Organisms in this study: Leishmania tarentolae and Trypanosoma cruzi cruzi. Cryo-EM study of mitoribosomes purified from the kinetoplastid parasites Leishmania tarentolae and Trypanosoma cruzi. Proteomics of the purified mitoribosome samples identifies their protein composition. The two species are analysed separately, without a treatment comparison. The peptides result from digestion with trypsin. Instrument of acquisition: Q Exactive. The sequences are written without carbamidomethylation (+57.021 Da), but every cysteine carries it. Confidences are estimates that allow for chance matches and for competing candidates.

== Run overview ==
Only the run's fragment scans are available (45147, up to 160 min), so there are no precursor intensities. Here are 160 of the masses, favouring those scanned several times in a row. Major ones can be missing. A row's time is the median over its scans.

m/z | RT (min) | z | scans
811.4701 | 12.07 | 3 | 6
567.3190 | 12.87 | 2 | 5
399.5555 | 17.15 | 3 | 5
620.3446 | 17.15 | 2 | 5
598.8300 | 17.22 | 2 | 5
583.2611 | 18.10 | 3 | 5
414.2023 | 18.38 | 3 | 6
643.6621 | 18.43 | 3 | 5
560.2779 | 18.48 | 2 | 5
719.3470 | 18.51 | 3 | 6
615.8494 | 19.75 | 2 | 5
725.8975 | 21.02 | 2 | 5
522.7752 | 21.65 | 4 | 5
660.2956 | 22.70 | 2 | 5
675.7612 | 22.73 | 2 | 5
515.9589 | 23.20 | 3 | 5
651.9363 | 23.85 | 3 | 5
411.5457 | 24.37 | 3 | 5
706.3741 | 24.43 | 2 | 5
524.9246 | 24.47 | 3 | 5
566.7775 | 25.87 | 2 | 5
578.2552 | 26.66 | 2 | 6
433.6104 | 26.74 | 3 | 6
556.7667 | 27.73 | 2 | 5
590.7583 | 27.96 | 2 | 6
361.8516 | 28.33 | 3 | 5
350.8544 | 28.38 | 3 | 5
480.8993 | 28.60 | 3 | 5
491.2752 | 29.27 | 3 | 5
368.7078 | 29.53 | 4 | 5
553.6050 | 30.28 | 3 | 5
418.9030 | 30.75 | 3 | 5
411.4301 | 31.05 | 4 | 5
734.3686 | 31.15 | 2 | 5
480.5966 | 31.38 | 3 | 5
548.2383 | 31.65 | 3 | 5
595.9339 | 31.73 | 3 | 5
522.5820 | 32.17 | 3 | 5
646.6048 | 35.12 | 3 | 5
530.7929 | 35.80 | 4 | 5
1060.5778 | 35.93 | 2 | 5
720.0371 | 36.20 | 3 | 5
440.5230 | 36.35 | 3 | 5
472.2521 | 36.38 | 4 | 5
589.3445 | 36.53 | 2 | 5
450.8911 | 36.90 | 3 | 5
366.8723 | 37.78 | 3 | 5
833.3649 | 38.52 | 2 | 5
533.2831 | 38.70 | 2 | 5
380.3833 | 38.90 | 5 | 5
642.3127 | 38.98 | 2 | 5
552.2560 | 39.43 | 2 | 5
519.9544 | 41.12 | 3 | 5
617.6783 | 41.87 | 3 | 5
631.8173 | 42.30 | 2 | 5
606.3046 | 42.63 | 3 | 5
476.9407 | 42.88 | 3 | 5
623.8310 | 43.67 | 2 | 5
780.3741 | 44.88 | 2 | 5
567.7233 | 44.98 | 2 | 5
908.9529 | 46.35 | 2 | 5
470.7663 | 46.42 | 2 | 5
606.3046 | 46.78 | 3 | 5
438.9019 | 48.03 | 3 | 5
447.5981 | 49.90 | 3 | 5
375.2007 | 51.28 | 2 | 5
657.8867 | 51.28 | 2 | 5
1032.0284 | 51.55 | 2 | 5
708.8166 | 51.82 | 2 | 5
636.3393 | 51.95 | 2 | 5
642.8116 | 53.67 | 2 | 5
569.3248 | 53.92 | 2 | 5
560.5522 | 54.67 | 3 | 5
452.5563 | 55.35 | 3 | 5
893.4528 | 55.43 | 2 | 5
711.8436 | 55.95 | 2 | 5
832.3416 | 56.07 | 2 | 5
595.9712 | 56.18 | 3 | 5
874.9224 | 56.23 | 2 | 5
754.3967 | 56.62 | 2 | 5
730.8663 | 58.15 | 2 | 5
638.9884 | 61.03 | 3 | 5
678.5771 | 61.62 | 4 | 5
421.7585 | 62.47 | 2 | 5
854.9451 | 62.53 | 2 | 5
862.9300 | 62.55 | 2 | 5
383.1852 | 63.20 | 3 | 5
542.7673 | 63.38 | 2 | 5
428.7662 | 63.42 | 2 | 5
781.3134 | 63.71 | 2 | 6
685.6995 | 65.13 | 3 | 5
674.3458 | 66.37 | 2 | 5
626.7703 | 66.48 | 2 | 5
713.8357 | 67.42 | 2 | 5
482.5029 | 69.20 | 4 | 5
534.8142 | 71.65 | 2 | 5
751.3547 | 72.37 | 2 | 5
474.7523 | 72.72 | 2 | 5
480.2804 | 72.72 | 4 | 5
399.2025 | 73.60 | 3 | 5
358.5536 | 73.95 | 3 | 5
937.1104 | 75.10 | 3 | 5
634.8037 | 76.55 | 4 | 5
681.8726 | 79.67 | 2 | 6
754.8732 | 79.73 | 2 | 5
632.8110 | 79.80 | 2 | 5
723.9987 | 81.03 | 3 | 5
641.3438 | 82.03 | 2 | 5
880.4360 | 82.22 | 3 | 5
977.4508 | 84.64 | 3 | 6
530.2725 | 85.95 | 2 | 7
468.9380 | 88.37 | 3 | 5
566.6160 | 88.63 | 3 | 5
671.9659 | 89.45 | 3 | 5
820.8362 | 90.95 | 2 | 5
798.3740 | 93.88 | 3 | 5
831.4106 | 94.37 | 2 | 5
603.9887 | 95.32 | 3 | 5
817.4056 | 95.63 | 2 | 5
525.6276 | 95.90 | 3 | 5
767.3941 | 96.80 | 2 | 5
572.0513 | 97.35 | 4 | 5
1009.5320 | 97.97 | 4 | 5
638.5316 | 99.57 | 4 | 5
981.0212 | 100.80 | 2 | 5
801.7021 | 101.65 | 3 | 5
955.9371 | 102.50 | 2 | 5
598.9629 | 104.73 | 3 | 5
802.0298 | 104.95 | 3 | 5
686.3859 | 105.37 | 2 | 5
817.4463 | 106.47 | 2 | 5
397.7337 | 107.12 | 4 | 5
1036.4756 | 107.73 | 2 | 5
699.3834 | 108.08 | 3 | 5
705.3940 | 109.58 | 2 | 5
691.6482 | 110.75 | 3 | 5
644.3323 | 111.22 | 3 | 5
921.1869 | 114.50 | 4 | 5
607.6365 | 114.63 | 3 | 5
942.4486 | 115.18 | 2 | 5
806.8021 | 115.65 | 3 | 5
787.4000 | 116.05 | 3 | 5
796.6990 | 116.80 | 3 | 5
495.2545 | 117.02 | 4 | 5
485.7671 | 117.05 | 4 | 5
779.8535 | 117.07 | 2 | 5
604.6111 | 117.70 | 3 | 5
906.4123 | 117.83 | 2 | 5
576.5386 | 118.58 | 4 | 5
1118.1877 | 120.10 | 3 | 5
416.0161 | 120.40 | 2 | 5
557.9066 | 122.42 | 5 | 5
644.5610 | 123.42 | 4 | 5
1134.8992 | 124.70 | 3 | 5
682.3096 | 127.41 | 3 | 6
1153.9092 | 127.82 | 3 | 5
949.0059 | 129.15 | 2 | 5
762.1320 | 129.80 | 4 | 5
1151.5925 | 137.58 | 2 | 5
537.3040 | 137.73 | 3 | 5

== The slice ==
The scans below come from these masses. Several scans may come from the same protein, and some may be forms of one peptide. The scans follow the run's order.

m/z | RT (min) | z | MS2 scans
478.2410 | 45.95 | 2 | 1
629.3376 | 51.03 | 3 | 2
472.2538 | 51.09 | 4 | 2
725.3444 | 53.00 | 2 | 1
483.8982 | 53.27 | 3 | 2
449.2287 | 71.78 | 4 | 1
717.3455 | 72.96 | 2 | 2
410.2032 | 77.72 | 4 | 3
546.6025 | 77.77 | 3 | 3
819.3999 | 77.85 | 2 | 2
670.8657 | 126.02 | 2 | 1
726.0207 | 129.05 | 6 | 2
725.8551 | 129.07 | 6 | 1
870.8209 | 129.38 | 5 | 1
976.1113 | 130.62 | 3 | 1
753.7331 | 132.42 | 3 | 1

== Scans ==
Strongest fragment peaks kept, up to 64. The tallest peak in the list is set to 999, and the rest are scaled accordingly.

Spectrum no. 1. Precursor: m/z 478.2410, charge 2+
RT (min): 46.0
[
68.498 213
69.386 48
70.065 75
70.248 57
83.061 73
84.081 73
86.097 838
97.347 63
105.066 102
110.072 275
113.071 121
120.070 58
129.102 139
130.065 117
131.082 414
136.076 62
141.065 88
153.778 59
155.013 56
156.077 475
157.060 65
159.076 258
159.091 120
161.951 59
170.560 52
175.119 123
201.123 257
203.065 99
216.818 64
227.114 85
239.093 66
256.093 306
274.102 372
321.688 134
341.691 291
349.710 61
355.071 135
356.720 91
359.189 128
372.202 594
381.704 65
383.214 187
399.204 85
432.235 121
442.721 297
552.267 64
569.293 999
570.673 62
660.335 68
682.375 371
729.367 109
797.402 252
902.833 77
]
Peptide candidates:
1. ASDIWRAH [99%]
Explained peaks:
- 156.077: y1
- 227.114: y2
- 383.214: y3
- 569.293: y4
- 682.375: y5
- 341.691: y5++
- 797.402: y6
- 399.204: y6++
- 442.721: y7++
- 159.076: b2
- 274.102: b3
- 729.367: b6
- 552.267: y4-NH3
- 141.065: b2-H2O
- 256.093: b3-H2O
- 131.082: a2
- 203.065: SD internal
- 86.097: imm L/I
- 110.072: imm H
- 159.091: imm W

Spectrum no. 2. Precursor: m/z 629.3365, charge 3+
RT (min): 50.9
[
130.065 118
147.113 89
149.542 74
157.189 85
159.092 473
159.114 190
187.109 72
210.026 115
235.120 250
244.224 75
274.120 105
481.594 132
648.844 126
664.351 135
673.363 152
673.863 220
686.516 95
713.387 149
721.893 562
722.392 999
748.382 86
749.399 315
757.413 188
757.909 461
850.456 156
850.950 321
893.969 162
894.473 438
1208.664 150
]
Peptide candidates:
1. VSWAPHTTEKKQGAFAK [90%]
Explained peaks:
- 147.113: y1
- 1208.664: y11
- 673.363: y12++
- 721.893: y13++
- 757.413: y14++
- 850.456: y15++
- 893.969: y16++
- 187.109: b2
- 713.387: y13-NH3++
- 159.114: a2
- 159.092: imm W
- 673.863: y12++ iso1

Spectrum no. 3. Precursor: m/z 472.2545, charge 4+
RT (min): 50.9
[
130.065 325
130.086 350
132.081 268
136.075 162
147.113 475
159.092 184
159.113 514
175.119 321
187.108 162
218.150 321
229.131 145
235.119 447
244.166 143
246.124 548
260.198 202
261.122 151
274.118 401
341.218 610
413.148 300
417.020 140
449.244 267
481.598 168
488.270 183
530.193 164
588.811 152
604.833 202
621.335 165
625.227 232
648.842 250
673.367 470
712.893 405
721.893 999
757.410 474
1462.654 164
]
The same neutral mass as scan 2, in a different charge state and at about the same time. Recurring here: scan 2's b2, y1, y12++, y13++ and y14++.
Peptide candidates:
1. VSWAPHTTEKKQGAFAK [99%]
Explained peaks:
- 147.113: y1
- 218.150: y2
- 621.335: y6
- 604.833: y11++
- 673.367: y12++
- 449.244: y12+++
- 721.893: y13++
- 481.598: y13+++
- 757.410: y14++
- 187.108: b2
- 130.086: y1-NH3
- 712.893: y13-H2O++
- 159.113: a2
- 235.119: PH internal
- 246.124: SW-CO internal
- 274.118: SW internal
- 159.092: imm W

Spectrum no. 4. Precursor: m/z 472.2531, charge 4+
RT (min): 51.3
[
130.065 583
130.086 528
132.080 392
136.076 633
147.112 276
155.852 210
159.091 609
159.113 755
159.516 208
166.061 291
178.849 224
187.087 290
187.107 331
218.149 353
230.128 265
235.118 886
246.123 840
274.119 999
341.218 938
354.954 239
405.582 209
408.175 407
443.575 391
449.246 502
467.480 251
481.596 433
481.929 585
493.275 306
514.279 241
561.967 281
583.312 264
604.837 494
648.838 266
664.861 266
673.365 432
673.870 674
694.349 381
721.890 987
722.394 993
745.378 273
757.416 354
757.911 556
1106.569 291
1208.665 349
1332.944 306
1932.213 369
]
The same neutral mass as scan 2, in a different charge state and at about the same time. Shared peaks include that scan's b2, y1, y11, y12++, y13++ and y14++.
Peptide candidates:
1. VSWAPHTTEKKQGAFAK [99%]
Explained peaks:
- 147.112: y1
- 218.149: y2
- 493.275: y5
- 1208.665: y11
- 604.837: y11++
- 673.365: y12++
- 449.246: y12+++
- 721.890: y13++
- 481.596: y13+++
- 757.416: y14++
- 187.107: b2
- 130.086: y1-NH3
- 159.113: a2
- 694.349: PHTTEK internal
- 159.091: imm W
- 481.929: y13+++ iso1
- 673.870: y12++ iso1
- 722.394: y13++ iso1

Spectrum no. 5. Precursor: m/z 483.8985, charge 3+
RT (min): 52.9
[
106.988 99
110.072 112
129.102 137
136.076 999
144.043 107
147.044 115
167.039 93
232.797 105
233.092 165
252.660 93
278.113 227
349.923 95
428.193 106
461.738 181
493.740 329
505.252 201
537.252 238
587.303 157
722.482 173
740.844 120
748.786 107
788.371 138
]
Peptide candidates:
1. YNVSPTHM(+15.99)SLRE [90%]
Explained peaks:
- 788.371: y6
- 493.740: y8++
- 537.252: y9++
- 278.113: b2
- 461.738: y8-CH4SO++
- 110.072: imm H
- 136.076: imm Y

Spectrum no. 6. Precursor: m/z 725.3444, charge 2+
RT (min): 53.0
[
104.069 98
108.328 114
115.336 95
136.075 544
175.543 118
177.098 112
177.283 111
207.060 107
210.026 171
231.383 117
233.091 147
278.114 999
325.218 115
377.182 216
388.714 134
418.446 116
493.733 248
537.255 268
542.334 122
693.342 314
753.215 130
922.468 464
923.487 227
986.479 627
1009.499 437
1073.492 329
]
The same neutral mass as scan 5, at another charge and at about the same time. Recurring here: that scan's b2, y8++ and y9++.
Peptide candidates:
1. YNVSPTHM(+15.99)SLRE [90%]
Explained peaks:
- 986.479: y8
- 493.733: y8++
- 1073.492: y9
- 537.255: y9++
- 278.114: b2
- 377.182: b3
- 922.468: y8-CH4SO
- 1009.499: y9-CH4SO
- 693.342: p-CH4SO++
- 136.075: imm Y

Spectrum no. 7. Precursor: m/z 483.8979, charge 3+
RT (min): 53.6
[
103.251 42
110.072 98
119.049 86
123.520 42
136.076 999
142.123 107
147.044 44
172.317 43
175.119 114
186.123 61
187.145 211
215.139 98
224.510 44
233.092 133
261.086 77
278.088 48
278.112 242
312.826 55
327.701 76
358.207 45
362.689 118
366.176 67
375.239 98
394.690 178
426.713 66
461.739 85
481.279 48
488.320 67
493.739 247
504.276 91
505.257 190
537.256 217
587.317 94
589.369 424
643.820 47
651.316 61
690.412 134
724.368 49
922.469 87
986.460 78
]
Same precursor as scan 5. Shared peaks include that scan's b2, y8++ and y9++.
Peptide candidates:
1. YNVSPTHM(+15.99)SLRE [99%]
Explained peaks:
- 504.276: y4
- 651.316: y5
- 394.690: y6++
- 986.460: y8
- 493.739: y8++
- 537.256: y9++
- 643.820: y11++
- 278.112: b2
- 587.317: y5-CH4SO
- 724.368: y6-CH4SO
- 362.689: y6-CH4SO++
- 922.469: y8-CH4SO
- 461.739: y8-CH4SO++
- 505.257: y9-CH4SO++
- 261.086: b2-NH3
- 110.072: imm H
- 136.076: imm Y

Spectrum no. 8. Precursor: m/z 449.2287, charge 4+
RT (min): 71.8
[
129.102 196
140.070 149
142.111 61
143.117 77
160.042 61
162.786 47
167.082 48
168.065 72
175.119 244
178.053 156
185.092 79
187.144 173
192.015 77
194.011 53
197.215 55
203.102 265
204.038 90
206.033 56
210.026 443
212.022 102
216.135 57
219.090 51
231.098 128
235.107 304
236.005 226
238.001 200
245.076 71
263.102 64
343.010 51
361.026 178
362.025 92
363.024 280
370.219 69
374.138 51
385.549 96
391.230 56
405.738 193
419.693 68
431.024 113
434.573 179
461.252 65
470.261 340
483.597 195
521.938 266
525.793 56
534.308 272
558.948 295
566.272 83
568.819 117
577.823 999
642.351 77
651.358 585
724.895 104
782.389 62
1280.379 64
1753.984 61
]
Peptide candidates:
1. TEDFFSKEAISHARR [99%]
Explained peaks:
- 175.119: y1
- 370.219: y6++
- 405.738: y7++
- 470.261: y8++
- 534.308: y9++
- 577.823: y10++
- 385.549: y10+++
- 651.358: y11++
- 434.573: y11+++
- 724.895: y12++
- 483.597: y12+++
- 521.938: y13+++
- 231.098: b2
- 461.252: y8-H2O++
- 525.793: y9-NH3++
- 568.819: y10-H2O++
- 642.351: y11-H2O++
- 203.102: a2
- 216.135: SK internal
- 235.107: FS internal
- 245.076: ED internal
- 263.102: DF internal

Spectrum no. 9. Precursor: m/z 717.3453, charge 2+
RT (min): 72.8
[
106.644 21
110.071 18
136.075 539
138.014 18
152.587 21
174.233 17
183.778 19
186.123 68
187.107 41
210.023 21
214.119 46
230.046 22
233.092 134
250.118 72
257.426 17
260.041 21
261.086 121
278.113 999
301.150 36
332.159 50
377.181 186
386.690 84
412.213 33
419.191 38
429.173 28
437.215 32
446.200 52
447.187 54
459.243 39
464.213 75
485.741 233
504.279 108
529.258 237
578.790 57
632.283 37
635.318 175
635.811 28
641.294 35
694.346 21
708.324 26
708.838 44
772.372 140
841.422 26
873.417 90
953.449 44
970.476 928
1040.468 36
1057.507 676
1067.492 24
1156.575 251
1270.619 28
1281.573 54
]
Relative to scan 7, this peptide measures about 16.00 Da lighter. The peaks in common include scan 7's b2 and y4. Shifted by that mass, divided by the ion's charge: scan 7's y5 to 635.318, y6++ to 386.690, y8 to 970.476, y8++ to 485.741, y9++ to 529.258.
Peptide candidates:
1. YNVSPTHMSLRE [99%]
Explained peaks:
- 504.279: y4
- 635.318: y5
- 772.372: y6
- 386.690: y6++
- 873.417: y7
- 437.215: y7++
- 970.476: y8
- 485.741: y8++
- 1057.507: y9
- 529.258: y9++
- 1156.575: y10
- 578.790: y10++
- 1270.619: y11
- 635.811: y11++
- 278.113: b2
- 377.181: b3
- 464.213: b4
- 953.449: y8-NH3
- 261.086: b2-NH3
- 446.200: b4-H2O
- 447.187: b4-NH3
- 250.118: a2
- 186.123: NV-CO internal
- 187.107: VS internal
- 214.119: NV internal
- 301.150: NVS internal
- 110.071: imm H
- 136.075: imm Y

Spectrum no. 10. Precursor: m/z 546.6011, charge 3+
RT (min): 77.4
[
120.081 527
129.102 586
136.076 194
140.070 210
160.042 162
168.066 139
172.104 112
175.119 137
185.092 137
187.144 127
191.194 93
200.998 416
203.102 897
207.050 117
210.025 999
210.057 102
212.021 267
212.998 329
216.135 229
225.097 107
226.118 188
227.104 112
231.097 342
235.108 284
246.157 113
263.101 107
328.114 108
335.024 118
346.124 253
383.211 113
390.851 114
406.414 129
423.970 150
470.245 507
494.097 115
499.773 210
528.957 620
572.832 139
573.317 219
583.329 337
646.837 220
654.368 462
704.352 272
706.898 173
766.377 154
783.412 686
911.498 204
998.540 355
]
Against scan 8, this peptide measures about 156.10 Da lighter. Recurring here: scan 8's b2 and y1. Shifted by that mass, divided by the ion's charge: scan 8's y10++ to 499.773 (y9++ here), y11++ to 573.317 (y10++ here), y12++ to 646.837 (y11++ here).
Peptide candidates:
1. TEDFFSKEAISHAR [99%]
Explained peaks:
- 175.119: y1
- 246.157: y2
- 383.211: y3
- 470.245: y4
- 583.329: y5
- 654.368: y6
- 783.412: y7
- 911.498: y8
- 998.540: y9
- 499.773: y9++
- 573.317: y10++
- 646.837: y11++
- 704.352: y12++
- 231.097: b2
- 346.124: b3
- 766.377: y7-NH3
- 328.114: b3-H2O
- 203.102: a2
- 216.135: SK internal
- 225.097: SH internal
- 235.108: FS internal
- 263.101: DF internal
- 120.081: imm F

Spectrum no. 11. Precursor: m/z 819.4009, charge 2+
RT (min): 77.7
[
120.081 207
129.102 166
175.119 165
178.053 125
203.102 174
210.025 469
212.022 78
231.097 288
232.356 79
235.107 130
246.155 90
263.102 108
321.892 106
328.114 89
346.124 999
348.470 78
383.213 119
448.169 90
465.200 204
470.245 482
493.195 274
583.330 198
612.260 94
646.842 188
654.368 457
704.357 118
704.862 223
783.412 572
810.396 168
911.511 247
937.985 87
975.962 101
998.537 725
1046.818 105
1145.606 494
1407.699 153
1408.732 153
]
The same neutral mass as scan 10, at another charge and at about the same time. The peaks in common include that scan's y4, y5, y6, y7, y8, y9, y11++ and y12++.
Peptide candidates:
1. TEDFFSKEAISHAR [99%]
Explained peaks:
- 175.119: y1
- 246.155: y2
- 383.213: y3
- 470.245: y4
- 583.330: y5
- 654.368: y6
- 783.412: y7
- 911.511: y8
- 998.537: y9
- 1145.606: y10
- 646.842: y11++
- 1407.699: y12
- 704.357: y12++
- 231.097: b2
- 346.124: b3
- 493.195: b4
- 328.114: b3-H2O
- 203.102: a2
- 465.200: a4
- 810.396: p-H2O++
- 235.107: FS internal
- 263.102: DF internal
- 120.081: imm F

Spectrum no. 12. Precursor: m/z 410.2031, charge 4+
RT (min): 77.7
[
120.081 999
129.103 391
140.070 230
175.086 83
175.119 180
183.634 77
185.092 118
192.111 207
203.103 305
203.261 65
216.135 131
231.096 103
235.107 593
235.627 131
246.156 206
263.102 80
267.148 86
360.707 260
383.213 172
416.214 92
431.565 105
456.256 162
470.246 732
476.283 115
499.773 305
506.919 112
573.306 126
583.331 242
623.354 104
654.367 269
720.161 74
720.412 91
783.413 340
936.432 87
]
Same neutral mass as scan 10, at another charge and at about the same time. Shared peaks include that scan's y2, y3, y4, y5, y6, y7, y9++ and y10++.
Peptide candidates:
1. TEDFFSKEAISHAR [99%]
Explained peaks:
- 175.119: y1
- 246.156: y2
- 383.213: y3
- 192.111: y3++
- 470.246: y4
- 235.627: y4++
- 583.331: y5
- 654.367: y6
- 783.413: y7
- 456.256: y8++
- 499.773: y9++
- 573.306: y10++
- 431.565: y11+++
- 231.096: b2
- 203.103: a2
- 216.135: SK internal
- 235.107: FS internal
- 263.102: DF internal
- 416.214: SKEA internal
- 120.081: imm F

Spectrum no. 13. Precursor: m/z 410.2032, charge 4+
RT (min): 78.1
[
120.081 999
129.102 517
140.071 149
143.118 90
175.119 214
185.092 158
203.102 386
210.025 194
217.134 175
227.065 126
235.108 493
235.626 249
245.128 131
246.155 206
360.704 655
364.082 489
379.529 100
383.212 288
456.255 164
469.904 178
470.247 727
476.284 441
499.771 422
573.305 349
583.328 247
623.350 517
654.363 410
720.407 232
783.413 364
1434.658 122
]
The same precursor as scan 12 and at about the same time. The peaks in common include scan 12's y4, y4++, y5, y6, y7, y8++, y9++ and y10++.
Peptide candidates:
1. TEDFFSKEAISHAR [99%]
Explained peaks:
- 175.119: y1
- 246.155: y2
- 383.212: y3
- 470.247: y4
- 235.626: y4++
- 583.328: y5
- 654.363: y6
- 783.413: y7
- 456.255: y8++
- 499.771: y9++
- 573.305: y10++
- 469.904: y12+++
- 203.102: a2
- 235.108: FS internal
- 120.081: imm F

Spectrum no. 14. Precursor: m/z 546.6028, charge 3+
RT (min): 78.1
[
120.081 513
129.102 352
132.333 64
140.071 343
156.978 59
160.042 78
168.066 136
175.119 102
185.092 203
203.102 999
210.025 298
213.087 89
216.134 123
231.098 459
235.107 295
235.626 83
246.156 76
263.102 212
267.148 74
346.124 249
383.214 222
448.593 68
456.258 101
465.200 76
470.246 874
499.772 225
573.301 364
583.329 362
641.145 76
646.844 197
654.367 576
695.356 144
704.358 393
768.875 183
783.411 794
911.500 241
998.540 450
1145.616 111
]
The same neutral mass as scan 11, at another charge and at about the same time. Shared peaks include scan 11's y5, y6, y7, y8, y9, y10, y11++ and y12++.
Peptide candidates:
1. TEDFFSKEAISHAR [99%]
Explained peaks:
- 175.119: y1
- 246.156: y2
- 383.214: y3
- 470.246: y4
- 235.626: y4++
- 583.329: y5
- 654.367: y6
- 783.411: y7
- 911.500: y8
- 456.258: y8++
- 998.540: y9
- 499.772: y9++
- 1145.616: y10
- 573.301: y10++
- 646.844: y11++
- 704.358: y12++
- 768.875: y13++
- 231.098: b2
- 346.124: b3
- 695.356: y12-H2O++
- 213.087: b2-H2O
- 203.102: a2
- 216.134: SK internal
- 235.107: FS internal
- 263.102: DF internal
- 120.081: imm F

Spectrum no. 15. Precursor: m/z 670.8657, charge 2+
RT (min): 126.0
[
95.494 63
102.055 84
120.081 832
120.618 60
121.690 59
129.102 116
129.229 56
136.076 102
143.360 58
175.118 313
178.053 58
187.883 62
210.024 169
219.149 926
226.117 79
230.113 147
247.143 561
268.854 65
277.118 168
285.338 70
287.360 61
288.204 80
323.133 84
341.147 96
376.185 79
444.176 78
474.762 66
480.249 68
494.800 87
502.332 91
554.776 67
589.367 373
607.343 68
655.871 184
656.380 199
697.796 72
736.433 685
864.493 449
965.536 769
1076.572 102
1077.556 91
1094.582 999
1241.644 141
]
Peptide candidates:
1. VFETQFSTLLR [99%]
Explained peaks:
- 175.118: y1
- 288.204: y2
- 502.332: y4
- 589.367: y5
- 736.433: y6
- 864.493: y7
- 965.536: y8
- 1094.582: y9
- 1241.644: y10
- 247.143: b2
- 376.185: b3
- 474.762: y8-NH3++
- 1076.572: y9-H2O
- 1077.556: y9-NH3
- 219.149: a2
- 230.113: TQ internal
- 277.118: FE internal
- 102.055: imm E
- 120.081: imm F

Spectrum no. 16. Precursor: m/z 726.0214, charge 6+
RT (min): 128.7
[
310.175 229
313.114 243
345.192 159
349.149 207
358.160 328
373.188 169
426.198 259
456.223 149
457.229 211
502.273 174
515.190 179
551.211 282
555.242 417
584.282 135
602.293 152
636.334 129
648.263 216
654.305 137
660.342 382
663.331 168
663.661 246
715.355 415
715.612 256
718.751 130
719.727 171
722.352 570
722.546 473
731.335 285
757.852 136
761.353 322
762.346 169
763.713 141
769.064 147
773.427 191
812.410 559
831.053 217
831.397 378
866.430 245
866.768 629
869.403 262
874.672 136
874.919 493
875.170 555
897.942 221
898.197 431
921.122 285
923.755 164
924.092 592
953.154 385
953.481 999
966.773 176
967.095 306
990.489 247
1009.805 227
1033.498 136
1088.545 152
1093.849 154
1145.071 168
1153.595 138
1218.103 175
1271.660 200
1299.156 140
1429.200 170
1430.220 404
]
Peptide candidates:
1. SNFSDPLPAGFTQEPYYEEEIEAHRLHHRPDVYIYK as its M+3 isotope [60%]
2. something else [40%]
Explained peaks:
- 310.175: y2
- 769.064: y18+++
- 1299.156: y20++
- 866.430: y20+++
- 1429.200: y22++
- 953.154: y22+++
- 349.149: b3
- 551.211: b5
- 648.263: b6
- 761.353: b7
- 866.768: y20+++ iso1
- 953.481: y22+++ iso1

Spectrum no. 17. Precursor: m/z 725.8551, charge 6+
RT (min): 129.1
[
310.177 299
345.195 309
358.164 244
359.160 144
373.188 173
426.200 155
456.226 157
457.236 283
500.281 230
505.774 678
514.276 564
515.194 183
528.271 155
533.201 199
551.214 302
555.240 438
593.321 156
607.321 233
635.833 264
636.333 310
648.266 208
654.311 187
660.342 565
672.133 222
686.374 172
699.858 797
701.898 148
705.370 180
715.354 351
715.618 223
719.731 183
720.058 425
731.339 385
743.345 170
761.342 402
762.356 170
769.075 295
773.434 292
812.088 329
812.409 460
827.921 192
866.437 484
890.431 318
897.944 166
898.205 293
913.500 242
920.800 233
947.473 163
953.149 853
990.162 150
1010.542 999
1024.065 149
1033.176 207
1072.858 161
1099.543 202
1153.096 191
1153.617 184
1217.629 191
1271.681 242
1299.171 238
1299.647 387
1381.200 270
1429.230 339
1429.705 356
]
Peptide candidates:
1. SNFSDPLPAGFTQEPYYEEEIEAHRLHHRPDVYIYK as its M+2 isotope [90%]
Explained peaks:
- 310.177: y2
- 1024.065: y16++
- 1153.096: y18++
- 769.075: y18+++
- 1217.629: y19++
- 812.088: y19+++
- 1299.171: y20++
- 866.437: y20+++
- 920.800: y21+++
- 1429.230: y22++
- 953.149: y22+++
- 551.214: b5
- 648.266: b6
- 761.342: b7
- 533.201: b5-H2O
- 743.345: b7-H2O
- 359.160: TQE internal
- 373.188: PAGF internal

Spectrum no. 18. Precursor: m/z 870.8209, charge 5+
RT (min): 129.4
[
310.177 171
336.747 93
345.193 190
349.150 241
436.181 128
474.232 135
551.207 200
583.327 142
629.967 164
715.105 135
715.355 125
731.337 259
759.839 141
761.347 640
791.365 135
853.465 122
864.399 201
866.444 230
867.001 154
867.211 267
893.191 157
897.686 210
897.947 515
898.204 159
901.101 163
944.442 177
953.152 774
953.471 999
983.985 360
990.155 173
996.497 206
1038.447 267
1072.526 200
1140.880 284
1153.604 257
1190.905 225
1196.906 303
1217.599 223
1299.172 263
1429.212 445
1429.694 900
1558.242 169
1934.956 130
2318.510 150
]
Peptide candidates:
1. SNFSDPLPAGFTQEPYYEEEIEAHRLHHRPDVYIYK as its M+2 isotope [80%]
2. SNFSDPLPAGFTQ(+0.98)EPYYEEEIEAHRLHHRPDVYIYK as its M+1 isotope [5%]
Explained peaks (best match):
- 310.177: y2
- 1217.599: y19++
- 1299.172: y20++
- 866.444: y20+++
- 1429.212: y22++
- 953.152: y22+++
- 1072.526: y25+++
- 349.150: b3
- 436.181: b4
- 551.207: b5
- 761.347: b7
- 867.001: p-NH3^5
- 474.232: PAGFT internal
- 583.327: PLPAGF internal

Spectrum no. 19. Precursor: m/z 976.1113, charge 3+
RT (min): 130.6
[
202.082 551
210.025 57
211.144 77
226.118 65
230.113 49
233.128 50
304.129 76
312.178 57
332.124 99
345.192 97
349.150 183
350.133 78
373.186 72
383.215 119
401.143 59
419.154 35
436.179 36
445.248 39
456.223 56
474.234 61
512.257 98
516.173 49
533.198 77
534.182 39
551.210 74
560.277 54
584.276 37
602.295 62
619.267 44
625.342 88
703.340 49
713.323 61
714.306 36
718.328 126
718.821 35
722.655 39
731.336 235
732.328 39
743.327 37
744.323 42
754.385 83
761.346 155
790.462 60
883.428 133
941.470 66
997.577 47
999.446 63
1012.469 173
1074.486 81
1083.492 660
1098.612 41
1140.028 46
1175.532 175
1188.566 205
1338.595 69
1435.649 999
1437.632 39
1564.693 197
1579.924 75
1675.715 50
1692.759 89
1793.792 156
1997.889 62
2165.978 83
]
Peptide candidates:
1. SNFSDPLPAGFTQEPYYEEEIEAHR [99%]
Explained peaks:
- 312.178: y2
- 383.215: y3
- 512.257: y4
- 625.342: y5
- 754.385: y6
- 883.428: y7
- 1012.469: y8
- 1175.532: y9
- 1338.595: y10
- 1435.649: y11
- 718.328: y11++
- 1564.693: y12
- 1692.759: y13
- 1793.792: y14
- 1997.889: y16
- 999.446: y16++
- 2165.978: y18
- 1083.492: y18++
- 1140.028: y19++
- 1188.566: y20++
- 202.082: b2
- 349.150: b3
- 436.179: b4
- 551.210: b5
- 761.346: b7
- 1675.715: y13-NH3
- 1074.486: y18-H2O++
- 332.124: b3-NH3
- 419.154: b4-NH3
- 533.198: b5-H2O
- 534.182: b5-NH3
- 744.323: b7-NH3
- 211.144: PL internal
- 226.118: PAG internal
- 230.113: TQ internal
- 350.133: FSD internal
- 373.186: PAGF internal
- 474.234: PAGFT internal
- 602.295: PAGFTQ internal

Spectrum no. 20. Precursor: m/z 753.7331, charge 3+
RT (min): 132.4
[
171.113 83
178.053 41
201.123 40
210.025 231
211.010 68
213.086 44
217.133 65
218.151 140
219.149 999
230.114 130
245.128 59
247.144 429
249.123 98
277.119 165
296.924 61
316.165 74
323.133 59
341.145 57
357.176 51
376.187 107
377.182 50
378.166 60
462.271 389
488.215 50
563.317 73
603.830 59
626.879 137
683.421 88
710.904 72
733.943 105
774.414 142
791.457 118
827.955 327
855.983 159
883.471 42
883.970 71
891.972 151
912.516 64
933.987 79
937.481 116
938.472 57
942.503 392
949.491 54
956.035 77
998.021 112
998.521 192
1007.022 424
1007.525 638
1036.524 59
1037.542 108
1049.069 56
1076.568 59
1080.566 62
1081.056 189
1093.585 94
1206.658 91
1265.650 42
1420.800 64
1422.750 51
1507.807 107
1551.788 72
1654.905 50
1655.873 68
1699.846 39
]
Relative to scan 15, this peptide measures about 918.46 Da heavier. The peaks in common include scan 15's b2 and b3. Moved by the same mass: that scan's y1 to 1093.585 (y9 here), y2 to 1206.658 (y10 here), y4 to 1420.800 (y12 here), y5 to 1507.807 (y13 here), y6 to 1654.905 (y14 here).
Peptide candidates:
1. VFETQFSTLLRYPNTPFAK [99%]
Explained peaks:
- 218.151: y2
- 462.271: y4
- 563.317: y5
- 774.414: y7
- 937.481: y8
- 1093.585: y9
- 1206.658: y10
- 603.830: y10++
- 1420.800: y12
- 710.904: y12++
- 1507.807: y13
- 1654.905: y14
- 827.955: y14++
- 891.972: y15++
- 942.503: y16++
- 1007.022: y17++
- 1080.566: y18++
- 247.144: b2
- 376.187: b3
- 201.123: y2-NH3
- 1076.568: y9-NH3
- 883.471: y15-NH3++
- 933.987: y16-NH3++
- 998.021: y17-H2O++
- 998.521: y17-NH3++
- 219.149: a2
- 217.133: PF-CO internal
- 230.114: TQ internal
- 245.128: PF internal
- 249.123: FE-CO internal
- 277.119: FE internal
- 316.165: PFA internal
- 377.182: TQF internal
- 378.166: FET internal
- 883.970: y15-NH3++ iso1
- 1007.525: y17++ iso1

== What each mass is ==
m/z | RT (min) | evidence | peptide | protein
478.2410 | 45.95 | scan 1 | ASDIWRAH | Putative potassium voltage-gated channel (A0A2V2UZX5)
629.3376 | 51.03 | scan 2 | VSWAPHTTEKKQGAFAK | Uncharacterized protein (A0A2V2XAL5)
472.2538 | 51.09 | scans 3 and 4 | VSWAPHTTEKKQGAFAK | Uncharacterized protein (A0A2V2XAL5)
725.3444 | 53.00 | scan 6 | YNVSPTHM(+15.99)SLRE | Uncharacterized protein (A0A2V2XAL5)
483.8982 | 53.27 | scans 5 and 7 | YNVSPTHM(+15.99)SLRE | Uncharacterized protein (A0A2V2XAL5)
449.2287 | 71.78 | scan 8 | TEDFFSKEAISHARR | Uncharacterized protein (A0A2V2XAL5)
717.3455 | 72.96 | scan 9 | YNVSPTHMSLRE | Uncharacterized protein (A0A2V2XAL5)
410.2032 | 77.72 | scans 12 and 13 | TEDFFSKEAISHAR | Uncharacterized protein (A0A2V2XAL5)
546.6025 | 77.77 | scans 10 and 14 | TEDFFSKEAISHAR | Uncharacterized protein (A0A2V2XAL5)
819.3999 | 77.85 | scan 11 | TEDFFSKEAISHAR | Uncharacterized protein (A0A2V2XAL5)
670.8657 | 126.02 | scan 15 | VFETQFSTLLR | Putative potassium voltage-gated channel (A0A2V2UZX5)
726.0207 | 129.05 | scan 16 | SNFSDPLPAGFTQEPYYEEEIEAHRLHHRPDVYIYK as its M+3 isotope (uncertain) | Uncharacterized protein (A0A2V2XAL5), if the peptide is right
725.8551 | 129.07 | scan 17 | SNFSDPLPAGFTQEPYYEEEIEAHRLHHRPDVYIYK as its M+2 isotope | Uncharacterized protein (A0A2V2XAL5)
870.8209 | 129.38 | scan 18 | SNFSDPLPAGFTQEPYYEEEIEAHRLHHRPDVYIYK as its M+2 isotope (uncertain) | Uncharacterized protein (A0A2V2XAL5)
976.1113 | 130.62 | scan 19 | SNFSDPLPAGFTQEPYYEEEIEAHR | Uncharacterized protein (A0A2V2XAL5)
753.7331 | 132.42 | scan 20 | VFETQFSTLLRYPNTPFAK | Putative potassium voltage-gated channel (A0A2V2UZX5)

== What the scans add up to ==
- Scans 1, 15 and 20: 3 peptides of Putative potassium voltage-gated channel (C3747_2g365, A0A2V2UZX5, Trypanosoma cruzi). These scans cover residues 13-31 and 290-297 of its 297 residues.
- Scans 2, 3, 4, 5, 6, 7, 8, 9, 10, 11, 12, 13, 14, 17, 18 and 19: 6 peptides of Uncharacterized protein (C3747_18g1345c, A0A2V2XAL5, Trypanosoma cruzi). These scans cover residues 28-59 and 63-110 of its 110 residues. Scan 16 may belong here too.